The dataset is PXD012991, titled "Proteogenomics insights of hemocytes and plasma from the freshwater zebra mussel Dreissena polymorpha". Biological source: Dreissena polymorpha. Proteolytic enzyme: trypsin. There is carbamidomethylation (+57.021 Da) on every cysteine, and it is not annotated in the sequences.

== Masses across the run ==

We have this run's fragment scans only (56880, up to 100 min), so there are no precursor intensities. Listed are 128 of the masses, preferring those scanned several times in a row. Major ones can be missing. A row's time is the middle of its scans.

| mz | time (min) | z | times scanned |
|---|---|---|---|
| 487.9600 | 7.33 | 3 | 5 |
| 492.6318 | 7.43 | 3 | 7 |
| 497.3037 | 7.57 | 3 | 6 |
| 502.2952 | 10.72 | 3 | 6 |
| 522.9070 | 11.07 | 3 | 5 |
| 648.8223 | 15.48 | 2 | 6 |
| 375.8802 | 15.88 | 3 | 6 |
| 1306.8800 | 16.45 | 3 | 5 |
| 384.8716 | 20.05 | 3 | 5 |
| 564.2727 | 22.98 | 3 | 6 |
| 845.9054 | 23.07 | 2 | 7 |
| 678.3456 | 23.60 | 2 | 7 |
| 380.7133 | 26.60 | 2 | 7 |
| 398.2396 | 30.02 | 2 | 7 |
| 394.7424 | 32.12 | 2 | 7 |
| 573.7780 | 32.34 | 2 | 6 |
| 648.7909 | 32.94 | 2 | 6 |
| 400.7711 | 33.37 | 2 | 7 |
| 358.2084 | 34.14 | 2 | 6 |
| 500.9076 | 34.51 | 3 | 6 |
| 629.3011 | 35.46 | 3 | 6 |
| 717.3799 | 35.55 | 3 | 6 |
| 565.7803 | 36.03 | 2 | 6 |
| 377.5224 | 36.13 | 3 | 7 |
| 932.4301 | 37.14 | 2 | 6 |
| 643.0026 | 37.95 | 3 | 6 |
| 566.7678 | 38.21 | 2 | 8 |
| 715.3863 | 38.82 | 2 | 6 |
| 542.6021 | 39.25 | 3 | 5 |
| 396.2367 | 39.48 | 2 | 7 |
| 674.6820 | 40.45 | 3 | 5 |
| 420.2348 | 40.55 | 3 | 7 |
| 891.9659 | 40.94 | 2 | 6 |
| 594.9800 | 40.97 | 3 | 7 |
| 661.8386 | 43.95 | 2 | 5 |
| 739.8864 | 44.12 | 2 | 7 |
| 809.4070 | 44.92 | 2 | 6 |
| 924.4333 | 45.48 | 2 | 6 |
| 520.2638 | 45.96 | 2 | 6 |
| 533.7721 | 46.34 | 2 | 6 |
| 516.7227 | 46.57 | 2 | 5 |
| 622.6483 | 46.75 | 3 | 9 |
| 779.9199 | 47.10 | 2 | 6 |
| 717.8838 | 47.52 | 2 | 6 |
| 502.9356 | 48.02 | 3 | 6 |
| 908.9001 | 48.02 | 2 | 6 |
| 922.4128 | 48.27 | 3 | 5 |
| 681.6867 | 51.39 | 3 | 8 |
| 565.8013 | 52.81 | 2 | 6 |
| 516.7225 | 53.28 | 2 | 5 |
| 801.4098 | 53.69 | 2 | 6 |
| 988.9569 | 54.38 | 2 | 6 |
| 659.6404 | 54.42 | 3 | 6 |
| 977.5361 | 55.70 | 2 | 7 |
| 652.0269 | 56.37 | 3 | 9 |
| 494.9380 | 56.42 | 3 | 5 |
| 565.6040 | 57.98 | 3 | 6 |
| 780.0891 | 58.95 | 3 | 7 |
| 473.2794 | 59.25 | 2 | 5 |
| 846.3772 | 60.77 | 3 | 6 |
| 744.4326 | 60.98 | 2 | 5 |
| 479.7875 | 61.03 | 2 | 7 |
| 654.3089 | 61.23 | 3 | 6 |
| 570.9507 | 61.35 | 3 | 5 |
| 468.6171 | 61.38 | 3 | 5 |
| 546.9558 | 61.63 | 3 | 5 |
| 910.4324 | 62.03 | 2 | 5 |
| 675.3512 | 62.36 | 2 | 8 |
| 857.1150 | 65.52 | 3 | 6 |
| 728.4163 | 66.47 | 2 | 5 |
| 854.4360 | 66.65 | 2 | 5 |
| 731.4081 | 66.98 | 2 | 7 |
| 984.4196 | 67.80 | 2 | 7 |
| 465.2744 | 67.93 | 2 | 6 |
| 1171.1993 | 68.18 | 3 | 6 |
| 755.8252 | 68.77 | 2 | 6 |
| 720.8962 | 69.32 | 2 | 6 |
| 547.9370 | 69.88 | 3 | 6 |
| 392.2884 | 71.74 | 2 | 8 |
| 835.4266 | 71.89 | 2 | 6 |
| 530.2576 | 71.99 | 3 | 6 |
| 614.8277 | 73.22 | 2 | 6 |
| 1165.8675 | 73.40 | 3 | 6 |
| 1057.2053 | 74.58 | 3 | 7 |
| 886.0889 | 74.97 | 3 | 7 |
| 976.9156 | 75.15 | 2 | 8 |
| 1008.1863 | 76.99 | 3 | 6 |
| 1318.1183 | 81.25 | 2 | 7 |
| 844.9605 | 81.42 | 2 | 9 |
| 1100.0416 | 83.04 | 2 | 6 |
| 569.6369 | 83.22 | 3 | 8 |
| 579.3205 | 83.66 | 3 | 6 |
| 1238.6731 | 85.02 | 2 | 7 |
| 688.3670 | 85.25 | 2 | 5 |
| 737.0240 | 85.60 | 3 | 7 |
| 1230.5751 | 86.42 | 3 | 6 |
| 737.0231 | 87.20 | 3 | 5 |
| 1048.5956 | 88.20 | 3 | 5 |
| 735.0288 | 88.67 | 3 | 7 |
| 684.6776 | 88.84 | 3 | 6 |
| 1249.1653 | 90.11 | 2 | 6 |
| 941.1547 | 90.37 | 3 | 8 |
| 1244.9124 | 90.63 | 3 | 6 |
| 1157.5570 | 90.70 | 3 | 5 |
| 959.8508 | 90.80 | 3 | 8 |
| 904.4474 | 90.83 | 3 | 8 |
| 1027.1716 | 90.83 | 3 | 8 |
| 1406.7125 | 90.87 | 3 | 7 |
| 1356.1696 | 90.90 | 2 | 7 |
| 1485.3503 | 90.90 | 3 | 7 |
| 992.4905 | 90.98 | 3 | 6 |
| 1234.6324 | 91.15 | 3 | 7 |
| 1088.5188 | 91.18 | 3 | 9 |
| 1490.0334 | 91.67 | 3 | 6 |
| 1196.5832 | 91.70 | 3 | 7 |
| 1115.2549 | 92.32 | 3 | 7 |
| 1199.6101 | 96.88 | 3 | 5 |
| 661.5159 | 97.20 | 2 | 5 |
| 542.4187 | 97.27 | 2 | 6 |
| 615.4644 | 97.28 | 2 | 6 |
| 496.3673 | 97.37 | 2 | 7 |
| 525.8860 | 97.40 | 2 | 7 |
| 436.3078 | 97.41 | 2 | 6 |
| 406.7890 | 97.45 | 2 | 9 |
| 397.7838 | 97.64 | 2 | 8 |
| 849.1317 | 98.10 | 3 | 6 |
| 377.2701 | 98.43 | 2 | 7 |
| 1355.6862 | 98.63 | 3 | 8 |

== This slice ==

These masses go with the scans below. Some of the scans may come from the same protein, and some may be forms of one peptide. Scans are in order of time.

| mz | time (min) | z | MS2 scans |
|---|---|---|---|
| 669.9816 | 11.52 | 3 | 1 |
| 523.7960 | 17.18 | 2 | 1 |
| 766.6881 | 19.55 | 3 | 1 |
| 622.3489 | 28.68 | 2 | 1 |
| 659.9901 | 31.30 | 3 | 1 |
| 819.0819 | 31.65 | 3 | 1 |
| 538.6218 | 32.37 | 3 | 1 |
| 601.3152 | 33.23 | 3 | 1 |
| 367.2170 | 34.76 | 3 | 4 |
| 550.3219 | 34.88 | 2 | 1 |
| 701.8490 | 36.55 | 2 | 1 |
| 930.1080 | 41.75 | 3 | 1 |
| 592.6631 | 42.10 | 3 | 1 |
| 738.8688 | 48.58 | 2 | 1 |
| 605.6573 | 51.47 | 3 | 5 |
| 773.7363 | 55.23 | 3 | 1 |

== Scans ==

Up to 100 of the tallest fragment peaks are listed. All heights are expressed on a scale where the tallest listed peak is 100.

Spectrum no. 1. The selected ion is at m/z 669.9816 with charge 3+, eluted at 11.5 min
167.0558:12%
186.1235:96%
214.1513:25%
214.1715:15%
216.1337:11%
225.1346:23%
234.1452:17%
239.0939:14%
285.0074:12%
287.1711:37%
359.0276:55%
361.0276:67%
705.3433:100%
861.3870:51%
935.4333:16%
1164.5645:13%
Identified fragments:
ion	m/z
y(2)	234.1452
y(7)	705.3433
y(9)	935.4333
y(11)	1164.5645
y(17)^2+	861.3870
b(2)	186.1235
b(3)	287.1711
y(2)-H2O	216.1337
Possible peptides: {"GKTPGGACDTKTEPGTSESK": "highly likely"}
From: Uncharacterized protein (DPMN_163810, A0A9D4ETZ5)

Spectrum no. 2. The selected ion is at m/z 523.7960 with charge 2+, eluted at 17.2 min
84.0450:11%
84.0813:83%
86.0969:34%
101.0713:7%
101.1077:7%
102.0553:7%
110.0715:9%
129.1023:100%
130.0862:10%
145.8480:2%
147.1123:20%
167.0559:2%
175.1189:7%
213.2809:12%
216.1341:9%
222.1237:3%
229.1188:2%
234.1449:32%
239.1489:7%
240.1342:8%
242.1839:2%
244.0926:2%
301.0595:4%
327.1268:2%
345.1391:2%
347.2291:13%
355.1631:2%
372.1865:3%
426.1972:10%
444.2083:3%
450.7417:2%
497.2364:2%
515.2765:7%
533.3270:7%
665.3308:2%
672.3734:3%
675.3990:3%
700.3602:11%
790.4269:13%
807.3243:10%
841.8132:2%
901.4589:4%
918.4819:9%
Identified fragments:
ion	m/z
y(1)	147.1123
y(2)	234.1449
y(3)	347.2291
y(5)	533.3270
y(7)	675.3990
y(8)	790.4269
y(9)	918.4819
b(3)	372.1865
b(7)	700.3602
b(9)^2+	450.7417
y(1)-H2O	129.1023
y(1)-NH3	130.0862
y(2)-H2O	216.1341
y(9)-NH3	901.4589
b(2)-H2O	239.1489
b(2)-NH3	240.1342
b(3)-NH3	355.1631
b(4)-NH3	426.1972
b(5)-NH3	497.2364
a(1)	101.1077
p-NH3^2+	515.2765
internal-QD	244.0926
internal-DAAS	345.1391
Imm-Q-NH3	84.0450
Imm-K-NH3	84.0813
Imm-L/I	86.0969
Imm-Q	101.0713
Possible peptides: {"KQDAASVISK": "almost certain"}
From: a variant or close relative of MICAL-like protein 2 (DPMN_036752, A0A9D4MA04)

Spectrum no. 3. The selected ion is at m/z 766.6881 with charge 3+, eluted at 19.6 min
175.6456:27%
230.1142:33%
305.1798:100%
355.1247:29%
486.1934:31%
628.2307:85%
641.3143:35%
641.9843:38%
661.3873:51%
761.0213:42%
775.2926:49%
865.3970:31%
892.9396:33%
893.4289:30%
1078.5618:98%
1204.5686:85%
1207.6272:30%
Identified fragments:
ion	m/z
y(3)	305.1798
y(6)	661.3873
y(10)	1078.5618
y(11)	1207.6272
y(17)^2+	892.9396
b(6)	628.2307
b(7)	775.2926
p-NH3^3+	761.0213
internal-AGT	230.1142
Possible peptides: {"SDSSHNFSAGTESSDKKLDSAK": "highly likely"}
From: MICAL-like protein 2 (DPMN_036752, A0A9D4MA04)

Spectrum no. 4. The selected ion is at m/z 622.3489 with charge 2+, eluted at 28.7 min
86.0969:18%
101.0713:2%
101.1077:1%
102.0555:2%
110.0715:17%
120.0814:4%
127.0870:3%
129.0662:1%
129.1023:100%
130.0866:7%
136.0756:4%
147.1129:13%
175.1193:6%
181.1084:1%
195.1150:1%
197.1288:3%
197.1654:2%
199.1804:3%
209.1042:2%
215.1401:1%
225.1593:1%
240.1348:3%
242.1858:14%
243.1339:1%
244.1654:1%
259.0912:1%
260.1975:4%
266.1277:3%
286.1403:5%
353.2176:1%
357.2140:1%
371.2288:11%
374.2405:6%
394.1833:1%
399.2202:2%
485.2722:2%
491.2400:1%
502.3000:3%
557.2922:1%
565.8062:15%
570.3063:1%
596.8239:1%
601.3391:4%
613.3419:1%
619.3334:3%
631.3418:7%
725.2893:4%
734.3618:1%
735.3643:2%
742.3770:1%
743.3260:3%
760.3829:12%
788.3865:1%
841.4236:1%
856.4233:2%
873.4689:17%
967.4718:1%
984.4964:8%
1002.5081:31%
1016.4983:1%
Identified fragments:
ion	m/z
y(1)	147.1129
y(2)	260.1975
y(3)	374.2405
y(4)	502.3000
y(5)	631.3418
y(6)	760.3829
y(7)	873.4689
y(8)	1002.5081
y(9)^2+	565.8062
b(2)	242.1858
b(3)	371.2288
b(8)	984.4964
y(1)-H2O	129.1023
y(1)-NH3	130.0866
y(3)-NH3	357.2140
y(4)-NH3	485.2722
y(6)-H2O	742.3770
y(9)-NH3^2+	557.2922
b(2)-NH3	225.1593
b(3)-H2O	353.2176
b(8)-NH3	967.4718
p-H2O^2+	613.3419
internal-EL-CO	215.1401
internal-EL	243.1339
internal-EE	259.0912
Imm-L/I	86.0969
Imm-Q	101.0713
Imm-K	101.1077
Imm-E	102.0555
Possible peptides: {"LKELEEQNLK": "almost certain"}
From: MICAL-like protein 2 (DPMN_036752, A0A9D4MA04)

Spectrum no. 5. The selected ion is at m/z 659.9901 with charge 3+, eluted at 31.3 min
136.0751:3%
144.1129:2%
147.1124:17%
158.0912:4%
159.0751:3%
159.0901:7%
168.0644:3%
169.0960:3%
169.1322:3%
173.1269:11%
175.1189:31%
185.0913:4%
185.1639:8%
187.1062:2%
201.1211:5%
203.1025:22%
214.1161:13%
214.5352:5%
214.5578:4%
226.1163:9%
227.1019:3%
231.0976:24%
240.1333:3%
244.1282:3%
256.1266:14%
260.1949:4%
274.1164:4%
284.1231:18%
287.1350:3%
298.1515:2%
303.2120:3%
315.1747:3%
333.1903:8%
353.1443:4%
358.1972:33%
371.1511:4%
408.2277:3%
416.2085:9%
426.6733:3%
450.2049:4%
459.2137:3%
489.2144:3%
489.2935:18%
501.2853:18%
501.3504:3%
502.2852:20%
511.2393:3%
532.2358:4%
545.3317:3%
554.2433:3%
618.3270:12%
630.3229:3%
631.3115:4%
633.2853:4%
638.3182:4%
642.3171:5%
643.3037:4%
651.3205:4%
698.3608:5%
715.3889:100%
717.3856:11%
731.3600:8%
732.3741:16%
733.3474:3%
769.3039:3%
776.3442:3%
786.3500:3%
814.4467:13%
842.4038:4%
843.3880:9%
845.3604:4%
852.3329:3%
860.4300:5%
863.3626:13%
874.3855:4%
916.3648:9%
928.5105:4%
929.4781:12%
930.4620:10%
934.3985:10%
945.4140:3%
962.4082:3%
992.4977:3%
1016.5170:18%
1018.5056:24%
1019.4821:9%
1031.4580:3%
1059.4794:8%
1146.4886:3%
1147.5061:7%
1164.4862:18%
Identified fragments:
ion	m/z
y(1)	175.1189
y(2)	303.2120
y(3)	489.2935
y(4)	618.3270
y(5)	715.3889
y(5)^2+	358.1972
y(6)	814.4467
y(7)	929.4781
y(8)	1016.5170
b(2)	231.0976
b(7)	776.3442
b(8)	863.3626
b(11)	1164.4862
y(1)-NH3	158.0912
y(5)-NH3	698.3608
b(6)-H2O	643.3037
b(8)-H2O	845.3604
b(9)-NH3	945.4140
b(10)-H2O	1031.4580
b(11)-H2O	1146.4886
a(2)	203.1025
internal-SV-H2O	169.0960
internal-SV	187.1062
internal-PE	227.1019
Imm-W	159.0901
Possible peptides: {"TETNKSDSVSDVPEWKR": "almost certain"}
From: MICAL-like protein 2 (DPMN_036752, A0A9D4MA04)

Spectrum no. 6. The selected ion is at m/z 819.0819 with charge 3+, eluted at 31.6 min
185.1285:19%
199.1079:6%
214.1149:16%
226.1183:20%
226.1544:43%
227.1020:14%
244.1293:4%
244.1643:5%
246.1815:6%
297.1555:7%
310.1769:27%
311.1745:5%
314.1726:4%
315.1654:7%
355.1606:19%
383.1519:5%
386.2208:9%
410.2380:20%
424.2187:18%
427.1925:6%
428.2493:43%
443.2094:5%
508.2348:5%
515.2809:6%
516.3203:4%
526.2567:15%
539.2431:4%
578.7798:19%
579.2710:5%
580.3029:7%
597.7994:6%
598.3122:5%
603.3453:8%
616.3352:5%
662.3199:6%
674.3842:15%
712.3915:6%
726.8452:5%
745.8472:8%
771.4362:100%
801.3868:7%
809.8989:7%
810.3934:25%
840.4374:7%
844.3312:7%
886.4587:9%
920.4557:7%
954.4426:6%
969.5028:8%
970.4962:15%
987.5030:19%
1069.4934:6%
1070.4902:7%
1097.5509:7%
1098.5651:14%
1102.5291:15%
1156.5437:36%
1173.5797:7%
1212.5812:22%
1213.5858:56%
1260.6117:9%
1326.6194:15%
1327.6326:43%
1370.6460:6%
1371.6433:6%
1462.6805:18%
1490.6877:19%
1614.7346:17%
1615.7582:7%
Identified fragments:
ion	m/z
y(2)	246.1815
y(5)	516.3203
y(6)	603.3453
y(7)	674.3842
y(8)	771.4362
y(8)^2+	386.2208
y(9)	886.4587
y(10)	987.5030
y(11)	1102.5291
y(12)	1173.5797
y(13)	1260.6117
y(16)	1614.7346
y(18)^2+	920.4557
b(3)	315.1654
b(4)	428.2493
b(5)	515.2809
b(6)	616.3352
b(11)^2+	598.3122
y(10)-H2O	969.5028
y(10)-NH3	970.4962
y(12)-NH3	1156.5437
y(12)-NH3^2+	578.7798
y(14)-H2O	1370.6460
y(14)-NH3	1371.6433
b(3)-H2O	297.1555
b(4)-H2O	410.2380
internal-TP	199.1079
internal-PK	226.1544
internal-PE	227.1020
internal-DK	244.1293
internal-PEQ	355.1606
internal-PASGN	427.1925
Possible peptides: {"ADKLSTPKPEQSADTDPASGNVVK": "almost certain"}
From: Uncharacterized protein (DPMN_163810, A0A9D4ETZ5)

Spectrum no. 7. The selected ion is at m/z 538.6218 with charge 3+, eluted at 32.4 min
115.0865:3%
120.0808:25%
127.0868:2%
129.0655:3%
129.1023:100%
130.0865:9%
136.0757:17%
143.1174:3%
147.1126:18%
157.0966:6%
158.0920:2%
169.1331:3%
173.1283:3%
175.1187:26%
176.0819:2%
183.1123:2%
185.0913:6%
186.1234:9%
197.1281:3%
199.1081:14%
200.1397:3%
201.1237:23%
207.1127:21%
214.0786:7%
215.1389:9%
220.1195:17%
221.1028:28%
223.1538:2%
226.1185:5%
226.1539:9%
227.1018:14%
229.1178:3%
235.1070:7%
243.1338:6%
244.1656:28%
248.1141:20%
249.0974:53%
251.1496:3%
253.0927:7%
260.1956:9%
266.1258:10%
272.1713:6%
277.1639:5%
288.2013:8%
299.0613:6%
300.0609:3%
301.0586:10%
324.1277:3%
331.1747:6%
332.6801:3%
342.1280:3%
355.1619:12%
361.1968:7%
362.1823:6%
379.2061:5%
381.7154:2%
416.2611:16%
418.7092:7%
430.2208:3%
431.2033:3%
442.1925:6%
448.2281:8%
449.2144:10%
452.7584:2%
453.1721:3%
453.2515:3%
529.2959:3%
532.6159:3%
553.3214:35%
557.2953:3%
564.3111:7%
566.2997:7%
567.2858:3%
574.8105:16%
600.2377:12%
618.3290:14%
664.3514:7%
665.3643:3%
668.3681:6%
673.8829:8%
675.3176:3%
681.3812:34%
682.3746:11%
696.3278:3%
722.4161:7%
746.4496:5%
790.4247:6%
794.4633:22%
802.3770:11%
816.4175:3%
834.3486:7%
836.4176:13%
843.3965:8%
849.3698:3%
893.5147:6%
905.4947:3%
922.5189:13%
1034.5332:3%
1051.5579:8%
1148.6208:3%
Identified fragments:
ion	m/z
y(1)	175.1187
y(2)	288.2013
y(3)	416.2611
y(4)	553.3214
y(4)^2+	277.1639
y(5)	681.3812
y(6)	794.4633
y(7)	922.5189
y(8)	1051.5579
y(9)	1148.6208
y(9)^2+	574.8105
y(10)^2+	618.3290
b(2)	266.1258
b(3)	379.2061
y(1)-NH3	158.0920
y(5)-NH3	664.3514
y(5)-NH3^2+	332.6801
y(7)-NH3	905.4947
y(7)-NH3^2+	453.2515
y(8)-NH3	1034.5332
y(9)-NH3^2+	566.2997
b(2)-H2O	248.1141
b(2)-NH3	249.0974
b(3)-H2O	361.1968
b(3)-NH3	362.1823
b(4)-H2O	448.2281
b(4)-NH3	449.2144
b(6)-NH3	675.3176
b(7)-H2O	802.3770
p-H2O^3+	532.6159
internal-PEQ	355.1619
internal-SPEQ	442.1925
Possible peptides: {"QHISPEQIQHQLR": "almost certain"}
From: MICAL-like protein 2 (DPMN_036752, A0A9D4MA04)

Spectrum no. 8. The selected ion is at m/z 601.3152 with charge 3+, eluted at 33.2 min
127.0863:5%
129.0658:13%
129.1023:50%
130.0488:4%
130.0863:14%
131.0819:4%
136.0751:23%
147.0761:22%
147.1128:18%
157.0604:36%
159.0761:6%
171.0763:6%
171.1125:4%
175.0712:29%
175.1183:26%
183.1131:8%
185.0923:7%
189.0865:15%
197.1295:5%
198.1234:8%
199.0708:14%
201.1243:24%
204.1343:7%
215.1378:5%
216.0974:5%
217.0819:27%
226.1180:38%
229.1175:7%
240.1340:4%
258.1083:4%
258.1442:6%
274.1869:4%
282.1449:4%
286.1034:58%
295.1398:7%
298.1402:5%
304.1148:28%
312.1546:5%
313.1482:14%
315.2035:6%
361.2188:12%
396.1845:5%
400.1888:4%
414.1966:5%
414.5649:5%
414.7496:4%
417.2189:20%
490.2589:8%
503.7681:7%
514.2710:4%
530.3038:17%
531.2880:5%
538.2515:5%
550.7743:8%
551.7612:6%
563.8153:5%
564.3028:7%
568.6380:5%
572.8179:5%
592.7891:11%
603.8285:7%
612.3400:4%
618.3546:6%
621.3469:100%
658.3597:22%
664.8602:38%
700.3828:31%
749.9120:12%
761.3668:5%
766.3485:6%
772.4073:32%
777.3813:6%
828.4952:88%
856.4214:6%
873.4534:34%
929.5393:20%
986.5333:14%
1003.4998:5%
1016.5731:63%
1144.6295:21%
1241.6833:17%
Identified fragments:
ion	m/z
y(1)	175.1183
y(3)	361.2188
y(4)	490.2589
y(5)	618.3546
y(7)	828.4952
y(7)^2+	414.7496
y(8)	929.5393
y(9)	1016.5731
y(10)	1144.6295
y(10)^2+	572.8179
y(11)	1241.6833
y(11)^2+	621.3469
y(12)^2+	664.8602
y(13)^2+	700.3828
y(14)^2+	749.9120
b(2)	175.0712
b(3)	304.1148
y(10)-H2O^2+	563.8153
y(10)-NH3^2+	564.3028
y(11)-H2O^2+	612.3400
b(2)-H2O	157.0604
b(3)-H2O	286.1034
a(2)	147.0761
internal-AS-CO	131.0819
internal-AS	159.0761
internal-ST-H2O	171.0763
internal-VA	171.1125
internal-SP	185.0923
internal-ST	189.0865
internal-PQ-CO	198.1234
internal-SE-H2O	199.0708
internal-EV-CO	201.1243
internal-QS	216.0974
internal-SE	217.0819
internal-PQ	226.1180
internal-EV	229.1175
internal-KE-H2O	240.1340
internal-KE	258.1442
internal-SPQ-H2O	295.1398
internal-SPQ	313.1482
internal-PQST	414.1966
Possible peptides: {"SSEVASPQSTPIKEVSR": "almost certain"}
From: MICAL-like protein 2 (DPMN_036752, A0A9D4MA04)

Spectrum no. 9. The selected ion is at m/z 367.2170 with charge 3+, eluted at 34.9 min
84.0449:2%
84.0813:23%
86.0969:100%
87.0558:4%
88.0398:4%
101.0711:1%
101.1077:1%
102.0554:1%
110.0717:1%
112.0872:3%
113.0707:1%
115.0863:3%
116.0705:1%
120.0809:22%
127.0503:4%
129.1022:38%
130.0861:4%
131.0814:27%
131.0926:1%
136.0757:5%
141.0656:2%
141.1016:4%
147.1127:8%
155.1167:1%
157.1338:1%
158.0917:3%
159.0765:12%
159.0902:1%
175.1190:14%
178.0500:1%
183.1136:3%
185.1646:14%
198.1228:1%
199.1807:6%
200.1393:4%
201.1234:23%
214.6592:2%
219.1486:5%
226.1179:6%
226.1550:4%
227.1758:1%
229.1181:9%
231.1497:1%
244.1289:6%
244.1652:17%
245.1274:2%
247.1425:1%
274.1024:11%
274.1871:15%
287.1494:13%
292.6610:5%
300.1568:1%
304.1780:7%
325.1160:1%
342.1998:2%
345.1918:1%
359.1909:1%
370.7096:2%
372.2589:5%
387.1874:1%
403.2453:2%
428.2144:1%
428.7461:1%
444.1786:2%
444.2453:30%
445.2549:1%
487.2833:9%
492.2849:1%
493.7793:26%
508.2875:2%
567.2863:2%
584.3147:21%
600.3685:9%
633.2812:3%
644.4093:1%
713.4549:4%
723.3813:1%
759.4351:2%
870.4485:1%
Identified fragments:
ion	m/z
y(1)	147.1127
y(2)	244.1652
y(3)	372.2589
y(4)	487.2833
y(5)	600.3685
y(6)	713.4549
b(2)	159.0765
b(3)	274.1024
b(4)	387.1874
b(8)^2+	428.7461
y(1)-H2O	129.1022
y(1)-NH3	130.0861
y(2)-H2O	226.1550
b(2)-H2O	141.0656
a(2)	131.0814
a(4)	359.1909
internal-ADL	300.1568
internal-DLL	342.1998
Imm-K-NH3	84.0813
Imm-L/I	86.0969
Imm-D	88.0398
Imm-K	101.1077
Possible peptides: {"SADLLIDKPK": "almost certain"}
From: MICAL-like protein 2 (DPMN_036752, A0A9D4MA04)

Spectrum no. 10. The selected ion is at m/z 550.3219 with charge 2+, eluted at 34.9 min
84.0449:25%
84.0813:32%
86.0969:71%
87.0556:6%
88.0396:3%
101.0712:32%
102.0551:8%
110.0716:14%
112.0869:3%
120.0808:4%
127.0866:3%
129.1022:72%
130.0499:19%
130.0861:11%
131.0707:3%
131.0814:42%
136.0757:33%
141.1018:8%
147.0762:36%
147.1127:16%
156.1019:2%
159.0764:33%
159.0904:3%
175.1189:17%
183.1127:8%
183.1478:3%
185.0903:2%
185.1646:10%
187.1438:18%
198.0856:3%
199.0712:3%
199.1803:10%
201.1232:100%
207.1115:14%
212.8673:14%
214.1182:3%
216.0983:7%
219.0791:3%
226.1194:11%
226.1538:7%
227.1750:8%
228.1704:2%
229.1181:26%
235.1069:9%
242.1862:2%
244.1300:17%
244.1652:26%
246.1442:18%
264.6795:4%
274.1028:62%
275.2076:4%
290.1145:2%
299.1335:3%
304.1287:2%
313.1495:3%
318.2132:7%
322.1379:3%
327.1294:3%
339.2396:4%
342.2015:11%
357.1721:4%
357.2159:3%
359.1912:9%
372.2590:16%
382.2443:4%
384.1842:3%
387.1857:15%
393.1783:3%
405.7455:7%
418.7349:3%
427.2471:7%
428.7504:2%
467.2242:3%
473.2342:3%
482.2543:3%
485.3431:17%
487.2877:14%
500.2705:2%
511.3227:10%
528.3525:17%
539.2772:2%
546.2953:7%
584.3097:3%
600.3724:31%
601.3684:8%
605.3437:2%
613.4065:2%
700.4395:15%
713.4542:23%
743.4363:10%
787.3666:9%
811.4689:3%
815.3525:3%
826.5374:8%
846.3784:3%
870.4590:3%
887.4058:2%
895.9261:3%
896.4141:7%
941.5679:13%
The same neutral mass as scan 9, in a different charge state and at about the same time. Recurring here: that scan's b(3), b(4), y(1), y(2), y(3), y(4), y(5) and y(6).
Identified fragments:
ion	m/z
y(1)	147.1127
y(2)	244.1652
y(3)	372.2590
y(4)	487.2877
y(5)	600.3724
y(6)	713.4542
y(7)	826.5374
y(8)	941.5679
b(2)	159.0764
b(3)	274.1028
b(4)	387.1857
b(5)	500.2705
y(1)-H2O	129.1022
y(1)-NH3	130.0861
y(2)-H2O	226.1538
a(2)	131.0814
a(4)	359.1912
internal-DLL	342.2015
Imm-K-NH3	84.0813
Imm-L/I	86.0969
Imm-D	88.0396
Possible peptides: {"SADLLIDKPK": "almost certain"}
From: MICAL-like protein 2 (DPMN_036752, A0A9D4MA04)

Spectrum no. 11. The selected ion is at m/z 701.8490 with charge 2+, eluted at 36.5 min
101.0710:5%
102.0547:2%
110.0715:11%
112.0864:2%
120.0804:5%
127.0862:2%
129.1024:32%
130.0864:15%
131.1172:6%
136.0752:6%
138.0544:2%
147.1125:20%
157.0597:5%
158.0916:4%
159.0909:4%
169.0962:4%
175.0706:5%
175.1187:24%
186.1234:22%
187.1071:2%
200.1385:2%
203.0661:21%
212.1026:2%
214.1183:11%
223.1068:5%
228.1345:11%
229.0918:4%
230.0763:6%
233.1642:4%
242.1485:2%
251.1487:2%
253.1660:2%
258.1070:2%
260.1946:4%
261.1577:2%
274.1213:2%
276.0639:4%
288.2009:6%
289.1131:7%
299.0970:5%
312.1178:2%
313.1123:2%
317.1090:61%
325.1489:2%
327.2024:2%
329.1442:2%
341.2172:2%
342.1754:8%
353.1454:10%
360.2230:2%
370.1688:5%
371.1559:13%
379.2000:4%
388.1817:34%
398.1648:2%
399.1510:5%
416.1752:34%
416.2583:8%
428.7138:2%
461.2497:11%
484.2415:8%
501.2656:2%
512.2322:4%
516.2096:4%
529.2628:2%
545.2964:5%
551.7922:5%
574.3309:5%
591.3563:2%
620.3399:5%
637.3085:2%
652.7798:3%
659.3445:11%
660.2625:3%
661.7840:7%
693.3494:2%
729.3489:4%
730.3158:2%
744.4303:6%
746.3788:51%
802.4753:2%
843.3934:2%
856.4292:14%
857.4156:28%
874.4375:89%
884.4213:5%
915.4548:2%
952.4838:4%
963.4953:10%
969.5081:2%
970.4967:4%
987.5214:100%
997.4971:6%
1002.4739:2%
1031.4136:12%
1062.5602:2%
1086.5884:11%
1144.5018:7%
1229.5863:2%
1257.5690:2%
Identified fragments:
ion	m/z
y(1)	175.1187
y(2)	288.2009
y(3)	416.2583
y(5)	659.3445
y(6)	746.3788
y(7)	874.4375
y(8)	987.5214
y(9)	1086.5884
b(2)	203.0661
b(3)	317.1090
b(4)	416.1752
b(5)	529.2628
y(1)-NH3	158.0916
y(6)-NH3	729.3489
y(7)-H2O	856.4292
y(7)-NH3	857.4156
y(7)-H2O^2+	428.7138
y(8)-H2O	969.5081
y(8)-NH3	970.4967
b(3)-H2O	299.0970
b(4)-H2O	398.1648
b(4)-NH3	399.1510
b(5)-NH3	512.2322
a(2)	175.0706
a(3)	289.1131
a(4)	388.1817
a(5)	501.2656
internal-NV-CO	186.1234
internal-NV	214.1183
internal-DN	230.0763
internal-IQ	242.1485
internal-EQ	258.1070
internal-NVI	327.2024
internal-DNV	329.1442
internal-VIQ	341.2172
Imm-Q	101.0710
Imm-E	102.0547
Imm-R-NH3	112.0864
Possible peptides: {"SDNVIQSNEQLR": "almost certain"}
From: MICAL-like protein 2 (DPMN_036752, A0A9D4MA04)
Likely interfering peptide: INNVSQQGTAMIK [z=2] - y(1) 147.1125, b(2) 228.1345, y(2) 260.1946, b(3) 342.1754, y(6) 620.3399, y(9) 963.4953, y(10) 1062.5602

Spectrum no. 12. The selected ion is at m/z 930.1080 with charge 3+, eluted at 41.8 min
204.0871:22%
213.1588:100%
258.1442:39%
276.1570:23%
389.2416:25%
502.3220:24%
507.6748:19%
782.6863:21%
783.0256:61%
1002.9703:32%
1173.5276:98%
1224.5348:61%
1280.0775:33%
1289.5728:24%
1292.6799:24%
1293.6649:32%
Identified fragments:
ion	m/z
y(2)	276.1570
y(3)	389.2416
y(4)	502.3220
y(16)^2+	1002.9703
y(19)^2+	1173.5276
b(2)	213.1588
y(2)-H2O	258.1442
y(21)-NH3^2+	1280.0775
Possible peptides: {"LVETPEDQKTDEDRNEEEELIEK": "highly likely"}
From: MICAL-like protein 2 (DPMN_036752, A0A9D4MA04)

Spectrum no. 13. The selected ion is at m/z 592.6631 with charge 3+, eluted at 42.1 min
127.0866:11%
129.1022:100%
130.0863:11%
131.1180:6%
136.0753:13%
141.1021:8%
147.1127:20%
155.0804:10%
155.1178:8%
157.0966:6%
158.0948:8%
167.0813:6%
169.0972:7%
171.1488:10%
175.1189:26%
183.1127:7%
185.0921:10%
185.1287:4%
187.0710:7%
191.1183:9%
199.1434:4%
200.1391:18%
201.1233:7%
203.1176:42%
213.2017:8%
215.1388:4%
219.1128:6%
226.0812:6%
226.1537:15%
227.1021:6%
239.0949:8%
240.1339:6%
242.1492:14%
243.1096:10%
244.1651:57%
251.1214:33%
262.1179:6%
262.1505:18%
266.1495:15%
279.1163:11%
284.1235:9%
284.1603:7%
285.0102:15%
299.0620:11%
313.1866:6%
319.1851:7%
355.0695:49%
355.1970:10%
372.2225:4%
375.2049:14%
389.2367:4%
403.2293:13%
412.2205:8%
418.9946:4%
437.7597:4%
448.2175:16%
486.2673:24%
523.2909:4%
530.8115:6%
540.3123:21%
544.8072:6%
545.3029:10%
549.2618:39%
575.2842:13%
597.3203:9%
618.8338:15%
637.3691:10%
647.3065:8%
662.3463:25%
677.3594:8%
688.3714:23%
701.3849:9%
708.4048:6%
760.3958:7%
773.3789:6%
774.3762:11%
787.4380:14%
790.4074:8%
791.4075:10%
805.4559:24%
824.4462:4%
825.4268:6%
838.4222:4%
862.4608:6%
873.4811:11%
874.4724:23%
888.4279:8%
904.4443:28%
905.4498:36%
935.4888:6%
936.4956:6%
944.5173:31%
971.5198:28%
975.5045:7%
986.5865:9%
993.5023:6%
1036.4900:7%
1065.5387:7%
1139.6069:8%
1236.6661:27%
Identified fragments:
ion	m/z
y(1)	147.1127
y(2)	244.1651
y(3)	375.2049
y(5)	575.2842
y(6)	688.3714
y(7)	787.4380
y(8)	874.4724
y(9)	971.5198
y(9)^2+	486.2673
y(11)	1139.6069
y(12)	1236.6661
y(12)^2+	618.8338
y(16)^2+	824.4462
b(4)	412.2205
b(5)	540.3123
b(6)	637.3691
b(6)^2+	319.1851
b(8)	805.4559
b(8)^2+	403.2293
b(11)^2+	544.8072
b(14)^2+	701.3849
y(1)-H2O	129.1022
y(1)-NH3	130.0863
y(2)-H2O	226.1537
b(2)-NH3	169.0972
b(3)-NH3	266.1495
b(5)-NH3	523.2909
b(5)-NH3^2+	262.1505
internal-GPE	284.1235
internal-PSV	284.1603
internal-PEK	355.1970
internal-PSVLAE	597.3203
Possible peptides: {"KGPEKPPAPSVLAEMPK": "almost certain"}
From: MICAL-like protein 2 (DPMN_036752, A0A9D4MA04)

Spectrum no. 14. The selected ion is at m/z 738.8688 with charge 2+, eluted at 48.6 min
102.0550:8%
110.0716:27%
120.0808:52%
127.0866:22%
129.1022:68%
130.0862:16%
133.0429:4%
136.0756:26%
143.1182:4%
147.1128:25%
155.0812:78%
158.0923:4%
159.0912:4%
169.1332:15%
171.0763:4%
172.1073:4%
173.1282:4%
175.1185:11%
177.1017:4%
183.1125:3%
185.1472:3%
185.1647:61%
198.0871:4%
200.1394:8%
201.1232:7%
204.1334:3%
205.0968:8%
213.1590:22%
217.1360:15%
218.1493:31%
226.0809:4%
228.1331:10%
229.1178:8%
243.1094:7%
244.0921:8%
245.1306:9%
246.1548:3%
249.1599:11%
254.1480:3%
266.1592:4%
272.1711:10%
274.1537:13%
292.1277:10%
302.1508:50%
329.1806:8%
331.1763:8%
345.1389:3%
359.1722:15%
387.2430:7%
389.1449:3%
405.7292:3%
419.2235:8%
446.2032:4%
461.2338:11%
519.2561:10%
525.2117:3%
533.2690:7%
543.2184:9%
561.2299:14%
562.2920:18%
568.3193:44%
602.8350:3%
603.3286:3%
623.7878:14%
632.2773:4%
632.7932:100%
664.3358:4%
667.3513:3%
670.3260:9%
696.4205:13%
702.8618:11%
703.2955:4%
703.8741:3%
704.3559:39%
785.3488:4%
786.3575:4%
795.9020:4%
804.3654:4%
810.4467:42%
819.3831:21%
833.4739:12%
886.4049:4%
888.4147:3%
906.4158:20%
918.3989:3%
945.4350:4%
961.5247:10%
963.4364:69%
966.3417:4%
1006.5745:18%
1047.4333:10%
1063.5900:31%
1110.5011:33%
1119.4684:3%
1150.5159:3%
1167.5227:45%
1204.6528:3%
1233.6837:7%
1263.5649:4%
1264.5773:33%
Identified fragments:
ion	m/z
y(1)	147.1128
y(2)	218.1493
y(4)	461.2338
y(7)	704.3559
y(8)	819.3831
y(9)	906.4158
y(10)	963.4364
y(11)	1110.5011
y(12)	1167.5227
y(13)	1264.5773
y(13)^2+	632.7932
b(2)	213.1590
y(1)-H2O	129.1022
y(1)-NH3	130.0862
y(2)-H2O	200.1394
y(2)-NH3	201.1232
y(3)-H2O	329.1806
y(13)-H2O^2+	623.7878
a(2)	185.1647
internal-PG-CO	127.0866
internal-PG	155.0812
internal-GF-CO	177.1017
internal-GF	205.0968
internal-NE-H2O	226.0809
internal-NE	244.0921
internal-FGS	292.1277
internal-PGF	302.1508
internal-TNE	345.1389
internal-PGFG	359.1722
internal-PGFGS	446.2032
internal-PGFGSD	561.2299
Imm-E	102.0550
Imm-F	120.0808
Possible peptides: {"VLPGFGSDAATNEAK": "almost certain"}
From: MICAL-like protein 2 (DPMN_036752, A0A9D4MA04)

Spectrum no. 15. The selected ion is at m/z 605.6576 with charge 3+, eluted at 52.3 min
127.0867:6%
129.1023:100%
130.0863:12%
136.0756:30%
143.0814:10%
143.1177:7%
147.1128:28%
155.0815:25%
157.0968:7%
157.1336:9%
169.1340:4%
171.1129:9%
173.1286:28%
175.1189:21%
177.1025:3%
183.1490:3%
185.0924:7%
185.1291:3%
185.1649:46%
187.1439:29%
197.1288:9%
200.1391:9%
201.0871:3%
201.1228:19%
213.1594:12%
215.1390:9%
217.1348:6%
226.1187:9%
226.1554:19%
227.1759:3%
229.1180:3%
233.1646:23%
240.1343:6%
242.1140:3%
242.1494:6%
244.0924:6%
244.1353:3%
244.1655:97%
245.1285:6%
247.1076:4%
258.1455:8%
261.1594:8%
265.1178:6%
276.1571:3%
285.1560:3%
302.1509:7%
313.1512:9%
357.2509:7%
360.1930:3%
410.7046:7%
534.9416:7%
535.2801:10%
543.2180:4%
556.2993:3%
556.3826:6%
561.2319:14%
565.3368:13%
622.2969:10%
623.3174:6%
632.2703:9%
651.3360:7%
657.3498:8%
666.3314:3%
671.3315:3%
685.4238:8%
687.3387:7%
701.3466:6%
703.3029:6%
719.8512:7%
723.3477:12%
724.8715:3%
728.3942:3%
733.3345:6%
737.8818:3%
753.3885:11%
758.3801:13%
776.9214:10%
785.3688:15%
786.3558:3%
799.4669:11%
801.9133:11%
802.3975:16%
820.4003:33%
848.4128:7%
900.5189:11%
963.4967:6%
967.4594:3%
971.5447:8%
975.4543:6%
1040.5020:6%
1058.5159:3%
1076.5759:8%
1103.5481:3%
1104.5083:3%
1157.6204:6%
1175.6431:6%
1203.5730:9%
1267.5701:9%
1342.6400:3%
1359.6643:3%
Compared with scan 14, this peptide measures about 338.23 Da heavier. The peaks in common include scan 14's b(2) and y(1). Shifted by that mass, divided by the ion's charge: scan 14's y(2) to 556.3826 (y(5) here), y(4) to 799.4669 (y(7) here), y(8) to 1157.6204 (y(11) here), y(13)^2+ to 801.9133 (y(16)^2+ here).
Identified fragments:
ion	m/z
y(1)	147.1128
y(2)	244.1655
y(3)	357.2509
y(5)	556.3826
y(6)	685.4238
y(7)	799.4669
y(8)	900.5189
y(9)	971.5447
y(11)	1157.6204
y(13)^2+	651.3360
y(14)^2+	724.8715
y(15)^2+	753.3885
y(16)^2+	801.9133
y(16)^3+	534.9416
b(2)	213.1594
y(1)-H2O	129.1023
y(1)-NH3	130.0863
y(2)-H2O	226.1554
a(2)	185.1649
internal-PGF	302.1509
internal-PGFGSD	561.2319
y(16)^3+ iso1	535.2801
Possible peptides: {"VLPGFGSDAATNEAKLPK": "almost certain"}
From: MICAL-like protein 2 (DPMN_036752, A0A9D4MA04)

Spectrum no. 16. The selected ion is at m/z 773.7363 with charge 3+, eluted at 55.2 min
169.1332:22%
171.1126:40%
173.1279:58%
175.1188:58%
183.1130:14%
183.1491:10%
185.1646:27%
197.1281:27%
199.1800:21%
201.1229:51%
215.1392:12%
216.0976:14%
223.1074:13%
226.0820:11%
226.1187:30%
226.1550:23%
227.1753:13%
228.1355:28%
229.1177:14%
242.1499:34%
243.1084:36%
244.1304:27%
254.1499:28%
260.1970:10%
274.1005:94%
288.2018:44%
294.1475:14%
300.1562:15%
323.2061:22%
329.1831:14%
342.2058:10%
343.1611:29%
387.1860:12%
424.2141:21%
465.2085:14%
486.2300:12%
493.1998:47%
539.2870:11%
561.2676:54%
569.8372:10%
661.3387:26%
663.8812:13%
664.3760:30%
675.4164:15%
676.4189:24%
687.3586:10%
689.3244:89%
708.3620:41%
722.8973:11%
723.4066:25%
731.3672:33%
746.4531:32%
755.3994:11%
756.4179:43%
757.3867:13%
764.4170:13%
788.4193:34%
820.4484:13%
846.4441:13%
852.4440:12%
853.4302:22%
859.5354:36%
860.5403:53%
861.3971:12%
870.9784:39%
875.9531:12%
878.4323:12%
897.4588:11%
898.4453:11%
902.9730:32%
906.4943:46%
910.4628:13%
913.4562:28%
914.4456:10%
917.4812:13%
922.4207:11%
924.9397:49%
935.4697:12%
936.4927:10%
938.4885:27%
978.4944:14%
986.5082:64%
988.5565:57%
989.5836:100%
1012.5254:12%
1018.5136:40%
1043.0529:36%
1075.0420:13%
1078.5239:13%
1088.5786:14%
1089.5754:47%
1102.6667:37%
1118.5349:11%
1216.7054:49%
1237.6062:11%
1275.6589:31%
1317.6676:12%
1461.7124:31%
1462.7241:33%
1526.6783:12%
Identified fragments:
ion	m/z
y(3)	424.2141
y(4)	561.2676
y(7)	935.4697
y(12)	1461.7124
y(12)^2+	731.3672
b(3)	274.1005
b(4)	387.1860
b(9)-NH3	936.4927
b(17)-H2O^2+	938.4885
y(12) iso1	1462.7241
Possible peptides: {"SADLLIDKPQSDVQVFHNYK at M+2": "about even"}
From: MICAL-like protein 2 (DPMN_036752, A0A9D4MA04), if the peptide is right

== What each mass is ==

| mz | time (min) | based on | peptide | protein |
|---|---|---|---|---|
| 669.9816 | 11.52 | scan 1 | GKTPGGACDTKTEPGTSESK | Uncharacterized protein (A0A9D4ETZ5) |
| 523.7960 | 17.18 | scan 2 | KQDAASVISK | a variant or close relative of MICAL-like protein 2 (A0A9D4MA04) |
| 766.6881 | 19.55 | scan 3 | SDSSHNFSAGTESSDKKLDSAK | MICAL-like protein 2 (A0A9D4MA04) |
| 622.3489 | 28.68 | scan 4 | LKELEEQNLK | MICAL-like protein 2 (A0A9D4MA04) |
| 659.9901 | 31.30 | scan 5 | TETNKSDSVSDVPEWKR | MICAL-like protein 2 (A0A9D4MA04) |
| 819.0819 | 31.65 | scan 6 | ADKLSTPKPEQSADTDPASGNVVK | Uncharacterized protein (A0A9D4ETZ5) |
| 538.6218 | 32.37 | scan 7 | QHISPEQIQHQLR | MICAL-like protein 2 (A0A9D4MA04) |
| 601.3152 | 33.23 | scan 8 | SSEVASPQSTPIKEVSR | MICAL-like protein 2 (A0A9D4MA04) |
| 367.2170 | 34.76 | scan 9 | SADLLIDKPK | MICAL-like protein 2 (A0A9D4MA04) |
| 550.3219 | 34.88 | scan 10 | SADLLIDKPK | MICAL-like protein 2 (A0A9D4MA04) |
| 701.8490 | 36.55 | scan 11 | SDNVIQSNEQLR | MICAL-like protein 2 (A0A9D4MA04) |
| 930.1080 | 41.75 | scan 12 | LVETPEDQKTDEDRNEEEELIEK | MICAL-like protein 2 (A0A9D4MA04) |
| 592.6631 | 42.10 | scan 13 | KGPEKPPAPSVLAEMPK | MICAL-like protein 2 (A0A9D4MA04) |
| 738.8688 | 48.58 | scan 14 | VLPGFGSDAATNEAK | MICAL-like protein 2 (A0A9D4MA04) |
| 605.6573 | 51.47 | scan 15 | VLPGFGSDAATNEAKLPK | MICAL-like protein 2 (A0A9D4MA04) |
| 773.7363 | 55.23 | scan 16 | SADLLIDKPQSDVQVFHNYK at M+2 (only a guess) | MICAL-like protein 2 (A0A9D4MA04), if the peptide is right |

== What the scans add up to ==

- Scans 1 and 6: 2 peptides of Uncharacterized protein (DPMN_163810, A0A9D4ETZ5). These scans cover residues 396-415 and 430-453 of its 778 residues.
- Scans 2, 3, 4, 5, 7, 8, 9, 10, 11, 12, 13, 14 and 15: 12 peptides of MICAL-like protein 2 (DPMN_036752, A0A9D4MA04) or of its close relatives. Scan 16 may belong here too.